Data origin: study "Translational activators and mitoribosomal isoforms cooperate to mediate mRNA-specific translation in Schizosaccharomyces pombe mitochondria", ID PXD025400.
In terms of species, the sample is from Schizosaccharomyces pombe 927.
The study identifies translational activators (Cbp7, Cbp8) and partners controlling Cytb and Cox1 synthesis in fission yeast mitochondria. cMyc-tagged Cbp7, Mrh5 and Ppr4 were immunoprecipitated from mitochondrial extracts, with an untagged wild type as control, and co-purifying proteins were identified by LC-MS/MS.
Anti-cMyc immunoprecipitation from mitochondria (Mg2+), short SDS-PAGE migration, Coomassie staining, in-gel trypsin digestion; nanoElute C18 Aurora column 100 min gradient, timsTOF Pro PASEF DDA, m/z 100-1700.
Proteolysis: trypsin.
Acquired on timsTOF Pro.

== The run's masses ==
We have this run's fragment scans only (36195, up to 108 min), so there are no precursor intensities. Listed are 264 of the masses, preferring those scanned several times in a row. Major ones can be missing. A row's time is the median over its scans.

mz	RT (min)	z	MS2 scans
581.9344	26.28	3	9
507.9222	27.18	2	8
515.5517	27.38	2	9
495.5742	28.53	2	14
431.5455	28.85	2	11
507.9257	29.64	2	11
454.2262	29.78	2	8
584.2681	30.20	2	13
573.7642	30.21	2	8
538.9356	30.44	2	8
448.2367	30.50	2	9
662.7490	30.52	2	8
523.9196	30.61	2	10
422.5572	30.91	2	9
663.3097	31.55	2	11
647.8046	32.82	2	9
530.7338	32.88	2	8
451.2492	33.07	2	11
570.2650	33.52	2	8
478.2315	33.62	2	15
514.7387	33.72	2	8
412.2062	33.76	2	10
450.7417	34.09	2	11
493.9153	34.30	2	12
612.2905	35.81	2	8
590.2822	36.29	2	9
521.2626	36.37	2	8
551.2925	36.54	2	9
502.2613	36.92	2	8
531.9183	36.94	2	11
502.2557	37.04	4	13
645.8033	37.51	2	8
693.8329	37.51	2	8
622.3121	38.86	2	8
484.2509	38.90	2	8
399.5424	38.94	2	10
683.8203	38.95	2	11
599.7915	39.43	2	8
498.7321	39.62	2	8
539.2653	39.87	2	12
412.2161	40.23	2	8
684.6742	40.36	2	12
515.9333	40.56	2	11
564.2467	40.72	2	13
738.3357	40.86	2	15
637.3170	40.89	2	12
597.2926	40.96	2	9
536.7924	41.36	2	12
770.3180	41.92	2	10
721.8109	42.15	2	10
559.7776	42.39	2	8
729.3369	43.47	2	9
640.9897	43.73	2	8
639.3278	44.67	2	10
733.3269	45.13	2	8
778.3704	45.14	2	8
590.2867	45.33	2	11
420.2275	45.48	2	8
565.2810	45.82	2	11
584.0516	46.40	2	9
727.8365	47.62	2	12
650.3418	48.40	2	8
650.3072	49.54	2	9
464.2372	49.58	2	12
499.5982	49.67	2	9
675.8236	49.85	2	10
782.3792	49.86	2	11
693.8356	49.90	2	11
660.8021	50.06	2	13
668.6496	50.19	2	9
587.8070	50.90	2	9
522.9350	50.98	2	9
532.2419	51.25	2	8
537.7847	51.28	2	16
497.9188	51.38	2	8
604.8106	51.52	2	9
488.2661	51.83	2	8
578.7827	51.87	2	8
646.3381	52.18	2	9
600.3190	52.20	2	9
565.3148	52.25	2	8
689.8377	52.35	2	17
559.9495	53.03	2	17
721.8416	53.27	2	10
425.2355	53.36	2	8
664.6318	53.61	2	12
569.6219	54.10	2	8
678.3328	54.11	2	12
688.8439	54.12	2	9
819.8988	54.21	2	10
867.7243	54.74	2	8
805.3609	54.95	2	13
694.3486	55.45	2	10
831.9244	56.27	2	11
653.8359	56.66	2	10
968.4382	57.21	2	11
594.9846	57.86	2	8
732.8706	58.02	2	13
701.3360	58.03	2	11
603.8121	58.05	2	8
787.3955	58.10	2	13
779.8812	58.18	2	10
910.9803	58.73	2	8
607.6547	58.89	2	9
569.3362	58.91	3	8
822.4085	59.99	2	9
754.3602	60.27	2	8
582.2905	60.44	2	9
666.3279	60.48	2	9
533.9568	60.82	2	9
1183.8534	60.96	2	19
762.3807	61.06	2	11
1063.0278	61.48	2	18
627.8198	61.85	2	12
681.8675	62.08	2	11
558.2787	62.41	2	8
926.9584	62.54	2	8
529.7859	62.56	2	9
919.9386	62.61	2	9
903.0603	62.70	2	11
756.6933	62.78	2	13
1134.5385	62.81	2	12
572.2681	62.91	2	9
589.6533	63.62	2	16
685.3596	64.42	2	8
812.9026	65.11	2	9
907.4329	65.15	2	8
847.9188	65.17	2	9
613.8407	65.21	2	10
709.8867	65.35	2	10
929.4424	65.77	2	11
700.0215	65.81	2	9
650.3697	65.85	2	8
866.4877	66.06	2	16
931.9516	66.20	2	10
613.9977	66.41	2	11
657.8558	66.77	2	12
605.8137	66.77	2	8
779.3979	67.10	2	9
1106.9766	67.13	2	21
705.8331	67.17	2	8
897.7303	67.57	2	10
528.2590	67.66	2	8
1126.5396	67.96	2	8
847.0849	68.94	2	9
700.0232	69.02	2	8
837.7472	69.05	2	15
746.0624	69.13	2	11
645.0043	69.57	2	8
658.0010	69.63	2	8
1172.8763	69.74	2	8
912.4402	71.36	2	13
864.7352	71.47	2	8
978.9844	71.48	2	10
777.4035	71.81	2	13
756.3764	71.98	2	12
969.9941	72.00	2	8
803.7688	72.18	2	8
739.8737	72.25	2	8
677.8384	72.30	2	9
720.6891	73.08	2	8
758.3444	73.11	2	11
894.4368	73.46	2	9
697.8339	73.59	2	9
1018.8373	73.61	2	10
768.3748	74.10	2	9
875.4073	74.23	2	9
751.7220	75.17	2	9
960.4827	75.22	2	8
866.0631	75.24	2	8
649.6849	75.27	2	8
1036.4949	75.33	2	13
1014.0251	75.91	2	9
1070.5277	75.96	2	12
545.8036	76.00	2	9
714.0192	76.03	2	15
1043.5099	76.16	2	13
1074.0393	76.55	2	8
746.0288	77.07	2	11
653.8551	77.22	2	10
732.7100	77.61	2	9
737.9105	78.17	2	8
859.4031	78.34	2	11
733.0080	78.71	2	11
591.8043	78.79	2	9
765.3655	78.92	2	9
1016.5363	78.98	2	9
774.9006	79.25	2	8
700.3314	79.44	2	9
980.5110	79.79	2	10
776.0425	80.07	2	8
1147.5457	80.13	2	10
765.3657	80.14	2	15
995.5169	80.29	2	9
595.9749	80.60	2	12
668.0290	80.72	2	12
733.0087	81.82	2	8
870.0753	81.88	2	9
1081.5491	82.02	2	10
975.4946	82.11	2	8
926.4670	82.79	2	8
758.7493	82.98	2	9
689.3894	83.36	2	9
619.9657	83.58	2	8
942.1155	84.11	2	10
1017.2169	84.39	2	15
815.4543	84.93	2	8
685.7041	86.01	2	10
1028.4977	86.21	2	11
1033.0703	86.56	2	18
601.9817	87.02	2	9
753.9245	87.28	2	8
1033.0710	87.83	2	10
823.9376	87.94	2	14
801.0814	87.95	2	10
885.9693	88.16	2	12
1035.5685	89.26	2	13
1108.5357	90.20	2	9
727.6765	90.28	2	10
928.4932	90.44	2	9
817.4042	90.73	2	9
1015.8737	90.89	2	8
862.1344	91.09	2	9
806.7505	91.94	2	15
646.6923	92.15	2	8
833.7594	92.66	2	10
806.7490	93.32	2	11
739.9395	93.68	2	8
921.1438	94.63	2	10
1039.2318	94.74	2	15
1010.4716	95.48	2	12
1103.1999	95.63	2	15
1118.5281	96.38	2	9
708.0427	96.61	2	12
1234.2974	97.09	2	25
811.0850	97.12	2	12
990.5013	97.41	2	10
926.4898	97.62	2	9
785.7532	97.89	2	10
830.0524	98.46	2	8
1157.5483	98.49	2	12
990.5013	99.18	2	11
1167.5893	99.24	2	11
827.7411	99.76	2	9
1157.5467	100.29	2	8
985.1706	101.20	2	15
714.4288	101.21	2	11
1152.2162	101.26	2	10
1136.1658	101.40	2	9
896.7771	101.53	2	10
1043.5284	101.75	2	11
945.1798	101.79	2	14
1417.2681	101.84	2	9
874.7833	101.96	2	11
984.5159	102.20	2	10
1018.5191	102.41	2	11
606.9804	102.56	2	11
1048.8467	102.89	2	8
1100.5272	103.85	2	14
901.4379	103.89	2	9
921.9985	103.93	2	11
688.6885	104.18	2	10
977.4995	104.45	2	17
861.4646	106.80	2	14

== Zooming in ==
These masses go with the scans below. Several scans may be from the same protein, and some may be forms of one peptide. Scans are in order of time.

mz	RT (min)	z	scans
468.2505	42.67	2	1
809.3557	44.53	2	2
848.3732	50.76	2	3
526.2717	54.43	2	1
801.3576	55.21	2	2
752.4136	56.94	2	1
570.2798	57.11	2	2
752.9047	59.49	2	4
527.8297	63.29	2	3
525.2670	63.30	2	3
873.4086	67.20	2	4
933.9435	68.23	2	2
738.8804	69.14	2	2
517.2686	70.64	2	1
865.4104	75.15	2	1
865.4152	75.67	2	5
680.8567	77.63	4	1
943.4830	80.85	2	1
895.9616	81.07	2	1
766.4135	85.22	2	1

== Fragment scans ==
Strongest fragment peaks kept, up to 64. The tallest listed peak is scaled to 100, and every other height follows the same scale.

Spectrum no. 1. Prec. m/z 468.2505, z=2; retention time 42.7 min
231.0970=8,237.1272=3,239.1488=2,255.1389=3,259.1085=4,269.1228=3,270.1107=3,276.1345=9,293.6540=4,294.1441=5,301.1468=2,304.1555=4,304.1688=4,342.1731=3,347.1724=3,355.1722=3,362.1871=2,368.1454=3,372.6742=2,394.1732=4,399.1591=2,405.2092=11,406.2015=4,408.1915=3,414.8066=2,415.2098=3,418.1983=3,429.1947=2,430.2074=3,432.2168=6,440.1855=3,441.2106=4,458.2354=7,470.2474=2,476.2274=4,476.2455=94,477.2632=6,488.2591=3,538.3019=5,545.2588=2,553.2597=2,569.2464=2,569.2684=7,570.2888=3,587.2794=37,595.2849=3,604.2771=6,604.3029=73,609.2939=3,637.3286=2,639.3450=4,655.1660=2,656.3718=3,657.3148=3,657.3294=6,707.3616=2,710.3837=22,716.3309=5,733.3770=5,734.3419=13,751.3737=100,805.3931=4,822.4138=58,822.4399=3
Ions assigned: 405.2092 y3 +TER, 476.2455 y4 +A, 604.3029 y5 +Q, 751.3737 y6 +F, 822.4138 y7 +A, 458.2354 y4-H2O, 587.2794 y5-NH3, 293.6540 y5-H2O^2+, 294.1441 y5-NH3^2+, 734.3419 y6-NH3, 231.0970 internal-TE, 276.1345 internal-FQ, 347.1724 internal-AFQ
Plausible peptides: {"LAFQATER": "confident, 99%"}
From: Probable mitochondrial-processing peptidase subunit alpha (mas2, O94745)

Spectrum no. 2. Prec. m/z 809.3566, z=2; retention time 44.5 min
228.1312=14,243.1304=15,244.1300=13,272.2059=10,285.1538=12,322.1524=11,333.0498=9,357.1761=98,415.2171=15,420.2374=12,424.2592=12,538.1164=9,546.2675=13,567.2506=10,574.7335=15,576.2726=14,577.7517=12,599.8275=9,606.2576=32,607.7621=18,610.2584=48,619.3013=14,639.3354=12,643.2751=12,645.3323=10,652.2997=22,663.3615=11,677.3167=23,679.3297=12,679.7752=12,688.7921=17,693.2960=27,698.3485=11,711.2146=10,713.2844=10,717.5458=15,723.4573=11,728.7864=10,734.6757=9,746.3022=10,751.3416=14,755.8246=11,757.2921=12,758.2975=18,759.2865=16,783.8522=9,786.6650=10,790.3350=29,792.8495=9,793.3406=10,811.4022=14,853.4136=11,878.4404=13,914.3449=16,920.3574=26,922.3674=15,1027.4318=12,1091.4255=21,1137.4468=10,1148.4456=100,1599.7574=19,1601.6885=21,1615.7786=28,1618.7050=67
Ions assigned: 610.2584 y5, 757.2921 y6 +M(ox), 920.3574 y7 +Y, 1091.4255 y9 +GN, 1148.4456 y10 +G, 574.7335 y10^2+, 243.1304 b2 +LE, 357.1761 b3 +N, 698.3485 b7, 693.2960 y6-CH4SO, 679.7752 y12-NH3^2+, 285.1538 internal-NLG
Plausible peptides: {"LENLGGNYM(ox)C(cam)STSR": "confident, 99%"}
From: Probable mitochondrial-processing peptidase subunit alpha (mas2, O94745)

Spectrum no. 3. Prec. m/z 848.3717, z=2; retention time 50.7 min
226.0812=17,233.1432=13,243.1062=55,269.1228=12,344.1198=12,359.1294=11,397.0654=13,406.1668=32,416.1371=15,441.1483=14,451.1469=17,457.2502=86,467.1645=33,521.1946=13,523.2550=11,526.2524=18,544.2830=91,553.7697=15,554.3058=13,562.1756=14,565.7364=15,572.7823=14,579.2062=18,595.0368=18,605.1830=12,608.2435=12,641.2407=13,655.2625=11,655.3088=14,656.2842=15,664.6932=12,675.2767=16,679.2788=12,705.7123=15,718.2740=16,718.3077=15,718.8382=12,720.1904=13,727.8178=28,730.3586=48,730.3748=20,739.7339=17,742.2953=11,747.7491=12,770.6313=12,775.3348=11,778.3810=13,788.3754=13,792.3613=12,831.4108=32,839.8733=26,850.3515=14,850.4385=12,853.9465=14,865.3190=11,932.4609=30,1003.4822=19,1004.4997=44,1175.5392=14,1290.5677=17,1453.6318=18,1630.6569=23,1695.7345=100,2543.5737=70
Ions assigned: 457.2502 y4, 544.2830 y5 +S, 730.3586 y6 +W, 831.4108 y7 +T, 932.4609 y8 +T, 1003.4822 y9 +A, 1175.5392 y11 +GD, 1290.5677 y12 +D, 1453.6318 y13 +Y, 243.1062 b2 +NQ, 406.1668 b3 +Y, 521.1946 b4 +D, 865.3190 b8, 718.3077 y13-H2O^2+, 226.0812 b2-NH3, 839.8733 parent-NH3^2+, 1695.7345 parent, 451.1469 internal-YDGD
Plausible peptides: {"NQYDGDATTWSPQGR": "confident, 99%"}
From: Probable proteasome subunit alpha type-6 (SPAC6G10.04c, O14250)

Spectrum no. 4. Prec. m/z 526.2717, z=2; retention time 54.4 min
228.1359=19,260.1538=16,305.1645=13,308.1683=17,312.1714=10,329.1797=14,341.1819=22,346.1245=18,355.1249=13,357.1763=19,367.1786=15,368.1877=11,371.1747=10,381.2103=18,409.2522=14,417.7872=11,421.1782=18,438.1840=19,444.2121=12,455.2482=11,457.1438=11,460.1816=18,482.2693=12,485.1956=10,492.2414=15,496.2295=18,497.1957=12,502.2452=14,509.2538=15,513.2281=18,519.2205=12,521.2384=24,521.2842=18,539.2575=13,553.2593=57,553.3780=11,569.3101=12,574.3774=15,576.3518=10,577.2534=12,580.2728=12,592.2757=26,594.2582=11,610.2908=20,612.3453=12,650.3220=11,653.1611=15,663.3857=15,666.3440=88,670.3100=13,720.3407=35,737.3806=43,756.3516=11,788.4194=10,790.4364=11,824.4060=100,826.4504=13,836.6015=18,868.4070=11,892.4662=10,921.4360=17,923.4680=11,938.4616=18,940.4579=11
Ions assigned: 381.2103 y3 +FSK, 553.2593 y5 +GD, 666.3440 y6 +L, 737.3806 y7 +A, 824.4060 y8 +S, 938.4616 y9 +N, 228.1359 b2 +LN, 921.4360 y9-NH3, 368.1877 b4-H2O, 482.2693 b5-NH3, 329.1797 internal-SALG, 357.1763 internal-ALGD
Plausible peptides: {"LNSALGDFSK": "confident, 99%"}
From: Signal recognition particle subunit SRP54 (srp54, P21565)

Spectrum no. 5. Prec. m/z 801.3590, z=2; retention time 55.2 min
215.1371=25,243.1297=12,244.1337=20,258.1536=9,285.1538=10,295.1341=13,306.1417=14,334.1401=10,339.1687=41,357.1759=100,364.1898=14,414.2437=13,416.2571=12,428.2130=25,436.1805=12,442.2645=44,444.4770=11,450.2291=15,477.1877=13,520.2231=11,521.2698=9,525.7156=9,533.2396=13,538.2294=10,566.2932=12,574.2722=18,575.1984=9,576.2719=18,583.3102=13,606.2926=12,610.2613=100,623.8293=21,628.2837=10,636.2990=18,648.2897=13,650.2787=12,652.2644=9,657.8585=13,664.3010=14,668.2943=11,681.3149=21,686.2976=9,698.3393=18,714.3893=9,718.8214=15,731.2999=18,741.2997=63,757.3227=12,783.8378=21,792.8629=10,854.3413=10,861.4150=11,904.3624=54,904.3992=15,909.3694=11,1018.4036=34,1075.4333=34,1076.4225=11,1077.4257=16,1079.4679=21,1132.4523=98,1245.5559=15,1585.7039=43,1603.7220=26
Compared with scan 2, the neutral mass is about 16.00 Da lighter. The peaks in common include that scan's b2, b3, b7 and y5. Shifted by that mass: that scan's y6 to 741.2997, y7 to 904.3624, y9 to 1075.4333, y10 to 1132.4523.
Ions assigned: 450.2291 y4, 610.2613 y5 +C(cam), 741.2997 y6 +M, 904.3624 y7 +Y, 1018.4036 y8 +N, 1075.4333 y9 +G, 1132.4523 y10 +G, 1245.5559 y11 +L, 243.1297 b2 +LE, 357.1759 b3 +N, 698.3393 b7, 861.4150 b8 +Y, 339.1687 b3-H2O, 566.2932 b6-H2O, 681.3149 b7-NH3, 215.1371 a2, 285.1538 internal-NLG
Plausible peptides: {"LENLGGNYMC(cam)STSR": "confident, 99%"}
From: Probable mitochondrial-processing peptidase subunit alpha (mas2, O94745)

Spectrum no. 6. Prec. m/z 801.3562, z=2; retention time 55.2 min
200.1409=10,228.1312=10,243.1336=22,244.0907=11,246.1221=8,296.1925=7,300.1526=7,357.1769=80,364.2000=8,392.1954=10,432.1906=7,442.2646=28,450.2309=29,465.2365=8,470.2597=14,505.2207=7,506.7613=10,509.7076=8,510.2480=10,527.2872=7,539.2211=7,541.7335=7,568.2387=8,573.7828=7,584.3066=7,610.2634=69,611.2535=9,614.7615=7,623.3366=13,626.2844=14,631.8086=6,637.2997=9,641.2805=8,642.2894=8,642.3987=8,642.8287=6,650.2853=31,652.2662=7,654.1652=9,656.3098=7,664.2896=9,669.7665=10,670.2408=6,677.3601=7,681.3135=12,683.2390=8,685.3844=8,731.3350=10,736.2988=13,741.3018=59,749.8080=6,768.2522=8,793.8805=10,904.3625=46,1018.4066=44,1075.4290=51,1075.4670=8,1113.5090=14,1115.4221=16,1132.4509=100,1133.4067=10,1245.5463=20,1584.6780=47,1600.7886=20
Same precursor as scan 5 and at about the same time. Recurring here: that scan's y4, y5, y6, y7, y8, y9, y10 and y11.
Ions assigned: 450.2309 y4, 610.2634 y5 +C(cam), 741.3018 y6 +M, 904.3625 y7 +Y, 1018.4066 y8 +N, 509.7076 y8^2+, 1075.4290 y9 +G, 1132.4509 y10 +G, 1245.5463 y11 +L, 243.1336 b2 +LE, 357.1769 b3 +N, 470.2597 b4 +L, 527.2872 b5 +G, 584.3066 b6 +G, 1115.4221 y10-NH3, 614.7615 y11-NH3^2+, 736.2988 y13-NH3^2+, 681.3135 b7-NH3, 442.2646 a4, 244.0907 internal-EN
Plausible peptides: {"LENLGGNYMC(cam)STSR": "confident, 99%"}
From: Probable mitochondrial-processing peptidase subunit alpha (mas2, O94745)

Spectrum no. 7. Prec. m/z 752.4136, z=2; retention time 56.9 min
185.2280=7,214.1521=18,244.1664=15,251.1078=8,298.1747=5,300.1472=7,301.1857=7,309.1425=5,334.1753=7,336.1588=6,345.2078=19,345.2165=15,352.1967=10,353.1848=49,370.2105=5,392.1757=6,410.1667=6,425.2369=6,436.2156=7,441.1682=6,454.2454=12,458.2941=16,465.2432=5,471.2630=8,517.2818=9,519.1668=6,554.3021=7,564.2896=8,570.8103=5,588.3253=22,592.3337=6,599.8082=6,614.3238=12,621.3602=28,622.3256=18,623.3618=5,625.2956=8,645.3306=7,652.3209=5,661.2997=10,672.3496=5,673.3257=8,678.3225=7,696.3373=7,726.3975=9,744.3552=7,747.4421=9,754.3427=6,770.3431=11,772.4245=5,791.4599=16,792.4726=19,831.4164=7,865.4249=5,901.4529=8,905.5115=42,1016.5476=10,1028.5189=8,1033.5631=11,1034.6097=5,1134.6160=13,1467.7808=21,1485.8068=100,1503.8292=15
Ions assigned: 244.1664 y2 +PK, 345.2165 y3 +T, 458.2941 y4 +I, 621.3602 y5 +Y, 791.4599 y7 +GL, 905.5115 y8 +N, 1033.5631 y9 +Q, 517.2818 y9^2+, 1134.6160 y10 +T, 370.2105 b3 +QIQ, 471.2630 b4 +T, 1016.5476 y9-NH3, 352.1967 b3-H2O, 353.1848 b3-NH3, 696.3373 b6-NH3, 1028.5189 b9-H2O, 214.1521 a2, 334.1753 internal-GLY
Plausible peptides: {"QIQTQNGLYITPK": "confident, 99%"}
From: Probable mitochondrial-processing peptidase subunit alpha (mas2, O94745)

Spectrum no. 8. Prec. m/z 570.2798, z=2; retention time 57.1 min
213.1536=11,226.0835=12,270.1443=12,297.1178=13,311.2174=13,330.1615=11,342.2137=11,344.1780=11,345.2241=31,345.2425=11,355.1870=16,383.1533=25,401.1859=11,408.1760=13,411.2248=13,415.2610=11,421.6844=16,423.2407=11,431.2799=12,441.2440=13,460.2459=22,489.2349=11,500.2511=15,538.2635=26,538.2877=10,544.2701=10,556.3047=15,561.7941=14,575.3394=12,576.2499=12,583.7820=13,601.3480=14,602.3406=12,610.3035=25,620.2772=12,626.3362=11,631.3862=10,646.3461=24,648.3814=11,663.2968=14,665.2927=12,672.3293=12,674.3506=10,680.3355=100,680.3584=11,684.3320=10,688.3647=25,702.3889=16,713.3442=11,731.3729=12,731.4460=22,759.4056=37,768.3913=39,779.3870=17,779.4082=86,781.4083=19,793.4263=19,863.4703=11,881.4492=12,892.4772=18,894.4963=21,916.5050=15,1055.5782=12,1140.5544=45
Ions assigned: 423.2407 y3 +TFR, 538.2635 y4 +D, 680.3355 y6 +AA, 779.4082 y7 +V, 892.4772 y8 +L, 663.2968 y6-NH3
Plausible peptides: {"SC(cam)LVAADTFR": "confident, 99%"}
From: Signal recognition particle subunit SRP54 (srp54, P21565)

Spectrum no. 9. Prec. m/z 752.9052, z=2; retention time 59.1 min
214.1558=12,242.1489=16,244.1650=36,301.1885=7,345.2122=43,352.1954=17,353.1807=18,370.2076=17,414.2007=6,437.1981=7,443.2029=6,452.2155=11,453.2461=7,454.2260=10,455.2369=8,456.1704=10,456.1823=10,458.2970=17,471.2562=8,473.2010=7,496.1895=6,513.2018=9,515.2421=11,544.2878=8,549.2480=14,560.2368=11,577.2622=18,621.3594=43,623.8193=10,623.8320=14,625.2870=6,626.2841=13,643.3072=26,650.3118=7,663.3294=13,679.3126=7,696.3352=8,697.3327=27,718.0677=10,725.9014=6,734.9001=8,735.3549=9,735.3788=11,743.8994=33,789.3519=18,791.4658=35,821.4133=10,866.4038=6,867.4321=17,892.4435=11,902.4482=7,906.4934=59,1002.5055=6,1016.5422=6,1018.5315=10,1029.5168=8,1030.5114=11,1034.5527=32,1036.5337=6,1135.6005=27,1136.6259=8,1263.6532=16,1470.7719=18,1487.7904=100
Relative to scan 7, the neutral mass is about 0.98 Da heavier. Shared peaks include scan 7's b3, b4, y2, y3, y4, y5 and y7. Shifted by that mass: scan 7's y8 to 906.4934, y9 to 1034.5527, y10 to 1135.6005.
Ions assigned: 244.1650 y2 +PK, 345.2122 y3 +T, 458.2970 y4 +I, 621.3594 y5 +Y, 791.4658 y7 +GL, 906.4934 y8 +N(deam), 1034.5527 y9 +Q, 1135.6005 y10 +T, 1263.6532 y11 +Q, 242.1489 b2 +QI, 370.2076 b3 +Q, 471.2562 b4 +T, 1016.5422 y9-H2O, 623.8193 y11-NH3^2+, 352.1954 b3-H2O, 353.1807 b3-NH3, 453.2461 b4-H2O, 454.2260 b4-NH3, 696.3352 b6-H2O, 214.1558 a2, 743.8994 parent-H2O^2+, 414.2007 internal-QN(deam)GL, 473.2010 internal-QTQN(deam)
Plausible peptides: {"QIQTQN(deam)GLYITPK": "confident, 99%"}
From: Probable mitochondrial-processing peptidase subunit alpha (mas2, O94745)

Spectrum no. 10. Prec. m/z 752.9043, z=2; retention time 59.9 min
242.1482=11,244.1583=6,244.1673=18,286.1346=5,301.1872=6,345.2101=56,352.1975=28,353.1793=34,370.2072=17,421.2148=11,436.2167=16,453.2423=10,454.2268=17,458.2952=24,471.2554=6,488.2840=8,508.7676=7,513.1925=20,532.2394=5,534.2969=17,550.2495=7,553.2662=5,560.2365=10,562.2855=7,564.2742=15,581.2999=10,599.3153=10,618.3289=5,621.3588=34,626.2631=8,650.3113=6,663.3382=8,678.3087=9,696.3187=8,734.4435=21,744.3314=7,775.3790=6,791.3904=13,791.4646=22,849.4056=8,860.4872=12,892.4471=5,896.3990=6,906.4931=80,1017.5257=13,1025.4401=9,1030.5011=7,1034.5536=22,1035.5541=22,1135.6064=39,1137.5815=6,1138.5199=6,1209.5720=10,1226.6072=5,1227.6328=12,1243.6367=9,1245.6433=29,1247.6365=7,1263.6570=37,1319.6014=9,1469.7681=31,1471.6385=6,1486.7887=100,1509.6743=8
Same precursor as scan 9. Shared peaks include scan 9's y3, y4, y5, y7, y8, y9, y10 and y11.
Ions assigned: 244.1673 y2 +PK, 345.2101 y3 +T, 458.2952 y4 +I, 621.3588 y5 +Y, 734.4435 y6 +L, 791.4646 y7 +G, 906.4931 y8 +N(deam), 1034.5536 y9 +Q, 1135.6064 y10 +T, 1263.6570 y11 +Q, 242.1482 b2 +QI, 370.2072 b3 +Q, 471.2554 b4 +T, 599.3153 b5 +Q, 1017.5257 y9-NH3, 508.7676 y9-H2O^2+, 1245.6433 y11-H2O, 352.1975 b3-H2O, 353.1793 b3-NH3, 453.2423 b4-H2O, 454.2268 b4-NH3, 581.2999 b5-H2O, 1243.6367 b11-H2O, 1035.5541 y9 isotope
Plausible peptides: {"QIQTQN(deam)GLYITPK": "confident, 99%"}
From: Probable mitochondrial-processing peptidase subunit alpha (mas2, O94745)

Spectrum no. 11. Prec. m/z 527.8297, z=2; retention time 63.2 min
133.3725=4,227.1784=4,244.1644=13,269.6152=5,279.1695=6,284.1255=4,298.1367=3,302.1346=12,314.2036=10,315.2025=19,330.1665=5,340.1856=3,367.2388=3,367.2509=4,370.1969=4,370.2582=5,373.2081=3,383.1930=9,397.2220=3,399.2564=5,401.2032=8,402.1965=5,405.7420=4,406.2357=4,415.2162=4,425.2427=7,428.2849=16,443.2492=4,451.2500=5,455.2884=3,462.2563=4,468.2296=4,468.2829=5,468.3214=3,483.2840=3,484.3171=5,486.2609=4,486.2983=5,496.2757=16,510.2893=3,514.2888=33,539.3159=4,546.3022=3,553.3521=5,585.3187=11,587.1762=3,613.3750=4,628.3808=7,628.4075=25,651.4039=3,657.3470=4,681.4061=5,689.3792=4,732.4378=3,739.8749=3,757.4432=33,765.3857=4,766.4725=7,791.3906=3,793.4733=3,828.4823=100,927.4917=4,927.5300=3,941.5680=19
Ions assigned: 244.1644 y2 +PK, 315.2025 y3 +A, 428.2849 y4 +L, 628.4075 y6 +TV, 757.4432 y7 +E, 828.4823 y8 +A, 941.5680 y9 +L, 227.1784 b2 +LL, 405.7420 y8-H2O^2+, 406.2357 y8-NH3^2+, 510.2893 b5-H2O, 793.4733 b8-H2O, 284.1255 internal-AET-H2O, 302.1346 internal-AET, 330.1665 internal-ETV, 401.2032 internal-AETV, 415.2162 internal-LAET, 443.2492 internal-ETVL
Plausible peptides: {"LLAETVLAPK": "confident, 99%"}
From: Probable mitochondrial-processing peptidase subunit alpha (mas2, O94745)

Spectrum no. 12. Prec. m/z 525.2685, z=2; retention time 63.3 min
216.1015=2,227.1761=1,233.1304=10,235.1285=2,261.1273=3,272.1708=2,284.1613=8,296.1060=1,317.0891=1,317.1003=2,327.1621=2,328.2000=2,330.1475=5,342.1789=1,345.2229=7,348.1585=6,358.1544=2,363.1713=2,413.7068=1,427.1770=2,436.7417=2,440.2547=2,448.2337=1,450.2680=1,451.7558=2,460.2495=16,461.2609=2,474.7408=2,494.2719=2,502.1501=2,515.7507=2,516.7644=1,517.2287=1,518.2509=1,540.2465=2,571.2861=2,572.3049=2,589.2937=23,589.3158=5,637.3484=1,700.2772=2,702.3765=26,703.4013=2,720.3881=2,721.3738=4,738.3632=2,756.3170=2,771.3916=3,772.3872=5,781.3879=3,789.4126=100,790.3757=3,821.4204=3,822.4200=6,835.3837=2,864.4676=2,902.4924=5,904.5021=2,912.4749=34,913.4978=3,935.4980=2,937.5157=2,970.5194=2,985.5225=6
Ions assigned: 345.2229 y3 +LGR, 460.2495 y4 +D, 589.2937 y5 +E, 702.3765 y6 +L, 789.4126 y7 +S, 902.4924 y8 +I, 451.7558 y8^2+, 261.1273 b2 +M(ox)I, 348.1585 b3 +S, 328.2000 y3-NH3, 571.2861 y5-H2O, 771.3916 y7-H2O, 772.3872 y7-NH3, 284.1613 b3-CH4SO, 330.1475 b3-H2O, 233.1304 a2, 516.7644 parent-NH3^2+
Plausible peptides: {"M(ox)ISLEDLGR": "confident, 99%"}
From: Probable mitochondrial-processing peptidase subunit alpha (mas2, O94745)

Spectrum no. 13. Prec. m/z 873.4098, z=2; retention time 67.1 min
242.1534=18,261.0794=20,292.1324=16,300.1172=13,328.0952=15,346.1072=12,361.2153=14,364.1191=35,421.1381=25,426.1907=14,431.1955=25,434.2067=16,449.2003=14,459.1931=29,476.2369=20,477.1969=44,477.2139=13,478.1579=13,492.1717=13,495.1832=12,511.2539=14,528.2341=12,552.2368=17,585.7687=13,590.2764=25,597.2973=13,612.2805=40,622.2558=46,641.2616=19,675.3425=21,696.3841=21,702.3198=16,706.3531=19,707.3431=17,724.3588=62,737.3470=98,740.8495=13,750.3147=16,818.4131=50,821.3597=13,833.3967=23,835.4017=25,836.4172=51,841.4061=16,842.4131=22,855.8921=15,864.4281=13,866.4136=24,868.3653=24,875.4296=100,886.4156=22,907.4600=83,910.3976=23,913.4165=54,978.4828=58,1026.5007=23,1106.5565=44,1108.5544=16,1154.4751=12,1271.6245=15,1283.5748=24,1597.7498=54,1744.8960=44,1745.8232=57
Ions assigned: 361.2153 y3 +DVK, 476.2369 y4 +D, 590.2764 y5 +N, 737.3470 y6 +F, 836.4172 y7 +V, 907.4600 y8 +A, 978.4828 y9 +A, 1106.5565 y10 +Q, 364.1191 b3 +ESM(ox), 477.1969 b4 +I, 910.3976 b8, 818.4131 y7-H2O, 300.1172 b3-CH4SO, 346.1072 b3-H2O, 459.1931 b4-H2O, 622.2558 b5-H2O, 750.3147 b6-H2O, 821.3597 b7-H2O, 841.4061 parent-CH4SO^2+, 434.2067 internal-YQAA, 492.1717 internal-FNDD
Plausible peptides: {"ESM(ox)IYQAAVFNDDVK": "confident, 99%"}
From: Probable mitochondrial-processing peptidase subunit alpha (mas2, O94745)

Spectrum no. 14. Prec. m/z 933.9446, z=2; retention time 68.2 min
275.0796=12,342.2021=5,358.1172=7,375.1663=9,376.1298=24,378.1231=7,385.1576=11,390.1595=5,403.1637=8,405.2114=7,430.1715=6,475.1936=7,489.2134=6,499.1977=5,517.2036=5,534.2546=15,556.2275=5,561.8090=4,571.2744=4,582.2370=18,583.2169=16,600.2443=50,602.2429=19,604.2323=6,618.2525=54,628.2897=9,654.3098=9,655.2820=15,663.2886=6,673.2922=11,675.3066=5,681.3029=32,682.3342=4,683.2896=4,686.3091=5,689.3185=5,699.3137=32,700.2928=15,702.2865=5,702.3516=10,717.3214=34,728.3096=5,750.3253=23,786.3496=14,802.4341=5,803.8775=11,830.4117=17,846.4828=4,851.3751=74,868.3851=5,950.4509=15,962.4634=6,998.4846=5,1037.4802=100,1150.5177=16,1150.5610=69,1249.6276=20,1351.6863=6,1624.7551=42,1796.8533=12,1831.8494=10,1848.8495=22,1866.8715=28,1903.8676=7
Ions assigned: 405.2114 y3 +TER, 534.2546 y4 +E, 663.2886 y5 +E, 750.3253 y6 +S, 851.3751 y7 +T, 950.4509 y8 +V, 1037.4802 y9 +S, 1150.5610 y10 +L, 1249.6276 y11 +V, 1624.7551 y14 +C(cam)NT, 403.1637 b3 +ELC(cam), 517.2036 b4 +N, 618.2525 b5 +T, 717.3214 b6 +V, 830.4117 b7 +L, 803.8775 y14-H2O^2+, 385.1576 b3-H2O, 499.1977 b4-H2O, 600.2443 b5-H2O, 699.3137 b6-H2O, 700.2928 b6-NH3, 998.4846 b9-H2O, 375.1663 a3, 489.2134 a4, 1866.8715 parent, 275.0796 internal-C(cam)N, 358.1172 internal-C(cam)NT-H2O, 376.1298 internal-C(cam)NT
Plausible peptides: {"ELC(cam)NTVLSVTSEETER": "confident, 99%"}
From: Probable mitochondrial-processing peptidase subunit alpha (mas2, O94745)

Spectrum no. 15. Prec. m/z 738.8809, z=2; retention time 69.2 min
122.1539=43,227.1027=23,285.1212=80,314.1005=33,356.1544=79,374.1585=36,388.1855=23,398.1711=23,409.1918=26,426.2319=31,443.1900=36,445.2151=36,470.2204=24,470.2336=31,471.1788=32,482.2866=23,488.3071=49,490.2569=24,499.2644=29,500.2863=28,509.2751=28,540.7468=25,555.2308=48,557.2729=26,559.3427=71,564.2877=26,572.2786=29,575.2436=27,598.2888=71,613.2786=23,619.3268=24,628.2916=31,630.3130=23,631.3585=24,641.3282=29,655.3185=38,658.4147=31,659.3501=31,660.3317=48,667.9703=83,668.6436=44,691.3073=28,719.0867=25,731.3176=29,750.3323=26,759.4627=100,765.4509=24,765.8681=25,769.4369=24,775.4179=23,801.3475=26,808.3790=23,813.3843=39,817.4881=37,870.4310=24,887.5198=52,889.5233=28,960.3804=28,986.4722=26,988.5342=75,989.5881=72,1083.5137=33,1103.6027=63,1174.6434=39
Ions assigned: 488.3071 y4, 559.3427 y5 +A, 658.4147 y6 +V, 759.4627 y7 +T, 887.5198 y8 +Q, 1103.6027 y10 +DT, 1174.6434 y11 +A, 285.1212 b4-H2O, 356.1544 b5-H2O, 471.1788 b6-H2O, 801.3475 b9-H2O
Plausible peptides: {"SGSAADTQTVADLLK": "confident, 99%"}
From: Probable proteasome subunit beta type-1 (pre3, O43063)

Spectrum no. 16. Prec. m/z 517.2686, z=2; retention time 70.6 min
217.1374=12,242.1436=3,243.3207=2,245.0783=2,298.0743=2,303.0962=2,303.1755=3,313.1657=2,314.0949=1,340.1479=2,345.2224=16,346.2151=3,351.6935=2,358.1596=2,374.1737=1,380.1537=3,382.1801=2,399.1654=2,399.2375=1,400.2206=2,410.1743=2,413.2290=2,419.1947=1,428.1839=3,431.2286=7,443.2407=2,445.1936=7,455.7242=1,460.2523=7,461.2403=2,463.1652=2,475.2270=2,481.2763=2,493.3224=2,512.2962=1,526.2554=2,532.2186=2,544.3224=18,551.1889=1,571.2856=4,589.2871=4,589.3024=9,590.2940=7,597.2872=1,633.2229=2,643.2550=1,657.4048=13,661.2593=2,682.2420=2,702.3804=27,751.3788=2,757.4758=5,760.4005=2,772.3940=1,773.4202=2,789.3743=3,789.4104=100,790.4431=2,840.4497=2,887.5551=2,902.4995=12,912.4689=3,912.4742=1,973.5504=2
Compared with scan 12, the neutral mass is about 16.00 Da lighter. The peaks in common include that scan's y3, y4, y6, y7 and y8.
Ions assigned: 345.2224 y3 +LGR, 460.2523 y4 +D, 702.3804 y6 +LE, 351.6935 y6^2+, 789.4104 y7 +S, 902.4995 y8 +I, 571.2856 y5-H2O, 772.3940 y7-NH3, 443.2407 y8-NH3^2+, 217.1374 a2, 245.0783 internal-ED, 358.1596 internal-LED, 445.1936 internal-SLED
Plausible peptides: {"MISLEDLGR": "confident, 99%"}
From: Probable mitochondrial-processing peptidase subunit alpha (mas2, O94745)

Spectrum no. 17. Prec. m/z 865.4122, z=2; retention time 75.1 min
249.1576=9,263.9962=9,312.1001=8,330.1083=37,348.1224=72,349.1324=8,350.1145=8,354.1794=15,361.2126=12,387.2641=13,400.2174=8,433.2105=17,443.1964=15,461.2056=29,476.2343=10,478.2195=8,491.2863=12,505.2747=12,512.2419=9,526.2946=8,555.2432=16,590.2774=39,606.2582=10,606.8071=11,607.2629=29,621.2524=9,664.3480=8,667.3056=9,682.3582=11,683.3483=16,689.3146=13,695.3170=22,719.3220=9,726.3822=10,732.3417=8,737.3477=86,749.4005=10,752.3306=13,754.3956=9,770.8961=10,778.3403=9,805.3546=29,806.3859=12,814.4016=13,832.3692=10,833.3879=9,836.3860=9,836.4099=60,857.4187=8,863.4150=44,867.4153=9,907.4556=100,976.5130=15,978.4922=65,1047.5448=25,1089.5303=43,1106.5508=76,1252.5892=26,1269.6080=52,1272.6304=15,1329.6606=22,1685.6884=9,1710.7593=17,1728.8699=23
Against scan 13, the neutral mass is about 16.00 Da lighter. Shared peaks include scan 13's y3, y4, y5, y6, y7, y8, y9 and y10. Shifted by that mass: that scan's b3 to 348.1224, b4 to 461.2056.
Ions assigned: 361.2126 y3 +DVK, 476.2343 y4 +D, 590.2774 y5 +N, 737.3477 y6 +F, 836.4099 y7 +V, 907.4556 y8 +A, 978.4922 y9 +A, 1106.5508 y10 +Q, 1269.6080 y11 +Y, 348.1224 b3 +ESM, 461.2056 b4 +I, 752.3306 b6 +YQ, 1089.5303 y10-NH3, 1252.5892 y11-NH3, 683.3483 y12-NH3^2+, 330.1083 b3-H2O, 443.1964 b4-H2O, 606.2582 b5-H2O, 805.3546 b7-H2O, 433.2105 a4
Plausible peptides: {"ESMIYQAAVFNDDVK": "confident, 99%"}
From: Probable mitochondrial-processing peptidase subunit alpha (mas2, O94745)

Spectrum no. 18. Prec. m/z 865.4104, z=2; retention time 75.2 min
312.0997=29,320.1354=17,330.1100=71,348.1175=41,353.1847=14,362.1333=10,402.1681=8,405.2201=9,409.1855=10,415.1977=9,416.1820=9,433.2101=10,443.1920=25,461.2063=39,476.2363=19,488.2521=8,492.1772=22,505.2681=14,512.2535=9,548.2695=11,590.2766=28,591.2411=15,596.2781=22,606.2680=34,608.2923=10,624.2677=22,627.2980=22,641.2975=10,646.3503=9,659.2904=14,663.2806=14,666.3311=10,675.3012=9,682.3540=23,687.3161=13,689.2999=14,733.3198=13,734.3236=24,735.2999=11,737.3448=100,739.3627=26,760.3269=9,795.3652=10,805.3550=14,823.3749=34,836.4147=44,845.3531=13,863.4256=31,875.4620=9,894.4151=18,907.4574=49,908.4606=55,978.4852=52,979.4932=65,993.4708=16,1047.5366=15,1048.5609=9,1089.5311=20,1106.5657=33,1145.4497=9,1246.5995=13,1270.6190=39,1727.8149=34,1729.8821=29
The same precursor as scan 17 and at about the same time. Shared peaks include scan 17's b4, y4, y5, y6, y7, y8, y9 and y10.
Ions assigned: 476.2363 y4, 590.2766 y5 +N, 737.3448 y6 +F, 836.4147 y7 +V, 907.4574 y8 +A, 978.4852 y9 +A, 1106.5657 y10 +Q, 348.1175 b3 +ESM, 461.2063 b4 +I, 624.2677 b5 +Y, 823.3749 b7 +QA, 894.4151 b8 +A, 993.4708 b9 +V, 1089.5311 y10-NH3, 330.1100 b3-H2O, 443.1920 b4-H2O, 606.2680 b5-H2O, 734.3236 b6-H2O, 735.2999 b6-NH3, 805.3550 b7-H2O, 433.2101 a4, 596.2781 a5, 795.3652 a7, 908.4606 y8 isotope
Plausible peptides: {"ESMIYQAAVFNDDVK": "confident, 99%"}
From: Probable mitochondrial-processing peptidase subunit alpha (mas2, O94745)

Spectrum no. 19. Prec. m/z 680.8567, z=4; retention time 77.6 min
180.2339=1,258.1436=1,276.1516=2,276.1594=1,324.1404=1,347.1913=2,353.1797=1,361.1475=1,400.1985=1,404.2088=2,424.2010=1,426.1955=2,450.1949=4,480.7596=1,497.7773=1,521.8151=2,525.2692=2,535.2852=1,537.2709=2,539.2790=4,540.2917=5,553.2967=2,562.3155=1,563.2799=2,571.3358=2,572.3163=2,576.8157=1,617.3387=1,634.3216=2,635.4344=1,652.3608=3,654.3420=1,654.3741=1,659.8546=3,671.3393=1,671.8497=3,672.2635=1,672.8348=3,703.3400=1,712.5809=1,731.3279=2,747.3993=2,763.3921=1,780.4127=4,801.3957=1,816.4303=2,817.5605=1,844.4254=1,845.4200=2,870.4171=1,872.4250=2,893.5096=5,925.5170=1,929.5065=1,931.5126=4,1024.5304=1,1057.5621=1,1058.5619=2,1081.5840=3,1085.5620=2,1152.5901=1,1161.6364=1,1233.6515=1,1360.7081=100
Ions assigned: no ion series assigned
Plausible peptides: unknown

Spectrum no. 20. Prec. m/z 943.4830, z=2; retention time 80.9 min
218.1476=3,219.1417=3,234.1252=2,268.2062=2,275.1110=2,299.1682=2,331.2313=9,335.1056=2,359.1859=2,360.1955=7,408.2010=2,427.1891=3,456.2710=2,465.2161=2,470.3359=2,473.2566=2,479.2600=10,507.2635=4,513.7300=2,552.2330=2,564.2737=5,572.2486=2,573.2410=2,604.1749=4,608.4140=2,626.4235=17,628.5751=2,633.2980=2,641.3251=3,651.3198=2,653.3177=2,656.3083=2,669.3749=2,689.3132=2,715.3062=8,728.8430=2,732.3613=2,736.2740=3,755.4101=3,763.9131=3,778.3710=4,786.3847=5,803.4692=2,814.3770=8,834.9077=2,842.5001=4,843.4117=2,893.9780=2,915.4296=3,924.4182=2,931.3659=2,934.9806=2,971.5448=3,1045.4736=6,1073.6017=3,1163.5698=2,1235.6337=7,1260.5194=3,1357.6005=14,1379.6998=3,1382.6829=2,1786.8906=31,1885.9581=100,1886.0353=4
Ions assigned: 218.1476 y2 +AK, 331.2313 y3 +I, 626.4235 y6 +PVV, 842.5001 y8 +TD, 971.5448 y9 +E, 1235.6337 y11 +YT, 1379.6998 y13 +GS, 1786.8906 y16 +PYF, 360.1955 b3 +VPY, 507.2635 b4 +F, 564.2737 b5 +G, 651.3198 b6 +S, 814.3770 b7 +Y, 915.4296 b8 +T, 1260.5194 b11 +ETD, 1357.6005 b12 +P, 633.2980 b6-H2O, 786.3847 a7, 934.9806 parent-NH3^2+, 1885.9581 parent, 465.2161 internal-PYFG, 715.3062 internal-PYFGSY
Plausible peptides: {"VPYFGSYTETDPVVIAK": "confident, 99%"}
From: Signal recognition particle subunit SRP54 (srp54, P21565)

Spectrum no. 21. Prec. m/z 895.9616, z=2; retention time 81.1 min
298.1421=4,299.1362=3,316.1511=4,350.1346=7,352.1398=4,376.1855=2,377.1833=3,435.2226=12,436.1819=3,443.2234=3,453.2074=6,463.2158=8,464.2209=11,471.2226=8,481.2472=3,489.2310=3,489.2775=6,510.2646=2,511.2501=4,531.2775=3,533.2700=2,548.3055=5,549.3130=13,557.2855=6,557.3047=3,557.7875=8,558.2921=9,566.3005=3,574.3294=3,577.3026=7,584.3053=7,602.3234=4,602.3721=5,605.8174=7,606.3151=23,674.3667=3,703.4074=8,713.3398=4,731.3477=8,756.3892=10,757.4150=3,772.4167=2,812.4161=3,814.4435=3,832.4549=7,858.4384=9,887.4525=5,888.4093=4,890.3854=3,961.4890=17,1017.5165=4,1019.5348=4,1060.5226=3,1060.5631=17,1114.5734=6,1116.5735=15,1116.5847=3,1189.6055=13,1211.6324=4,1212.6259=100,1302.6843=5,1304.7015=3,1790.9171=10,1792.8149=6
Ions assigned: 489.2775 y4, 602.3721 y5 +I, 703.4074 y6 +T, 832.4549 y7 +E, 961.4890 y8 +E, 481.2472 y8^2+, 1060.5631 y9 +V, 1189.6055 y10 +E, 1302.6843 y11 +L, 489.2310 b6, 602.3234 b7 +L, 731.3477 b8 +E, 814.4435 y7-H2O, 858.4384 y16-H2O^2+, 471.2226 b6-H2O, 584.3053 b7-H2O, 713.3398 b8-H2O, 812.4161 b9-H2O, 887.4525 parent-NH3^2+, 1790.9171 parent
Plausible peptides: {"GSGTSVLEVEETISQVR": "confident, 99%"}
From: Signal recognition particle subunit SRP54 (srp54, P21565)

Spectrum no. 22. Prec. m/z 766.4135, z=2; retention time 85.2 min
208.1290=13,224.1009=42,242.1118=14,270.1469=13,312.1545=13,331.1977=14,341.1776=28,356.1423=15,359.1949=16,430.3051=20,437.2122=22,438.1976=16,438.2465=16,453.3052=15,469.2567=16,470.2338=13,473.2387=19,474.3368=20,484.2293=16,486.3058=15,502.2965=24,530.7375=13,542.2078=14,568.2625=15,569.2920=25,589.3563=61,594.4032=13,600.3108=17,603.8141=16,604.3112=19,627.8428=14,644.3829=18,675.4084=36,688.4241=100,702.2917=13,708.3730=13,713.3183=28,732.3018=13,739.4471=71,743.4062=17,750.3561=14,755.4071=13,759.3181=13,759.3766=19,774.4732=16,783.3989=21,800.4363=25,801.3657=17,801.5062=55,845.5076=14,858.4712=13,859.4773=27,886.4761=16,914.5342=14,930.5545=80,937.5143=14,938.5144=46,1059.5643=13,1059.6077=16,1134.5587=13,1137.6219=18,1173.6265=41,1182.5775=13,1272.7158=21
Ions assigned: 474.3368 y4, 589.3563 y5 +D, 688.4241 y6 +V, 801.5062 y7 +L, 930.5545 y8 +E, 1059.6077 y9 +E, 1173.6265 y10 +N, 1272.7158 y11 +V, 359.1949 b4, 473.2387 b5 +N, 627.8428 y11-H2O^2+, 242.1118 b3-H2O, 341.1776 b4-H2O, 713.3183 b7-H2O, 331.1977 a4
Plausible peptides: {"ATSVNEELVDTLLK": "confident, 99%"}
From: Signal recognition particle subunit SRP54 (srp54, P21565)

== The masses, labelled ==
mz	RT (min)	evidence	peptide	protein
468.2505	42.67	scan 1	LAFQATER	mas2
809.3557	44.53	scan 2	LENLGGNYM(ox)C(cam)STSR	mas2
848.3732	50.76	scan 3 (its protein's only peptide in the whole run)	NQYDGDATTWSPQGR	SPAC6G10.04c (rests on one peptide)
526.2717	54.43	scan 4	LNSALGDFSK	srp54
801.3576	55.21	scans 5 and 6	LENLGGNYMC(cam)STSR	mas2
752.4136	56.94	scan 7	QIQTQNGLYITPK	mas2
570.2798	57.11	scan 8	SC(cam)LVAADTFR	srp54
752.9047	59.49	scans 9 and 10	QIQTQN(deam)GLYITPK	mas2
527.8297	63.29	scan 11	LLAETVLAPK	mas2
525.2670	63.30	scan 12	M(ox)ISLEDLGR	mas2
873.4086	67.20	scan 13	ESM(ox)IYQAAVFNDDVK	mas2
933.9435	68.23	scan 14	ELC(cam)NTVLSVTSEETER	mas2
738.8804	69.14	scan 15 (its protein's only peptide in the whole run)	SGSAADTQTVADLLK	pre3 (rests on one peptide)
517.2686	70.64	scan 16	MISLEDLGR	mas2
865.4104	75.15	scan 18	ESMIYQAAVFNDDVK	mas2
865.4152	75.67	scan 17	ESMIYQAAVFNDDVK	mas2
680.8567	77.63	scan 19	not assigned	-
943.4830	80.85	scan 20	VPYFGSYTETDPVVIAK	srp54
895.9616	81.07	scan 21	GSGTSVLEVEETISQVR	srp54
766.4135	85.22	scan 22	ATSVNEELVDTLLK	srp54

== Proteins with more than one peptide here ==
- Scans 1, 2, 5, 6, 7, 9, 10, 11, 12, 13, 14, 16, 17 and 18: 7 peptides of Probable mitochondrial-processing peptidase subunit alpha (mas2, O94745). These scans cover residues 102-109, 119-147, 152-161, 388-403 and 420-441 of its 502 residues.
- Scans 4, 8, 20, 21 and 22: 5 peptides of Signal recognition particle subunit SRP54 (srp54, P21565). These scans cover residues 10-33, 132-141, 157-173 and 405-421 of its 522 residues.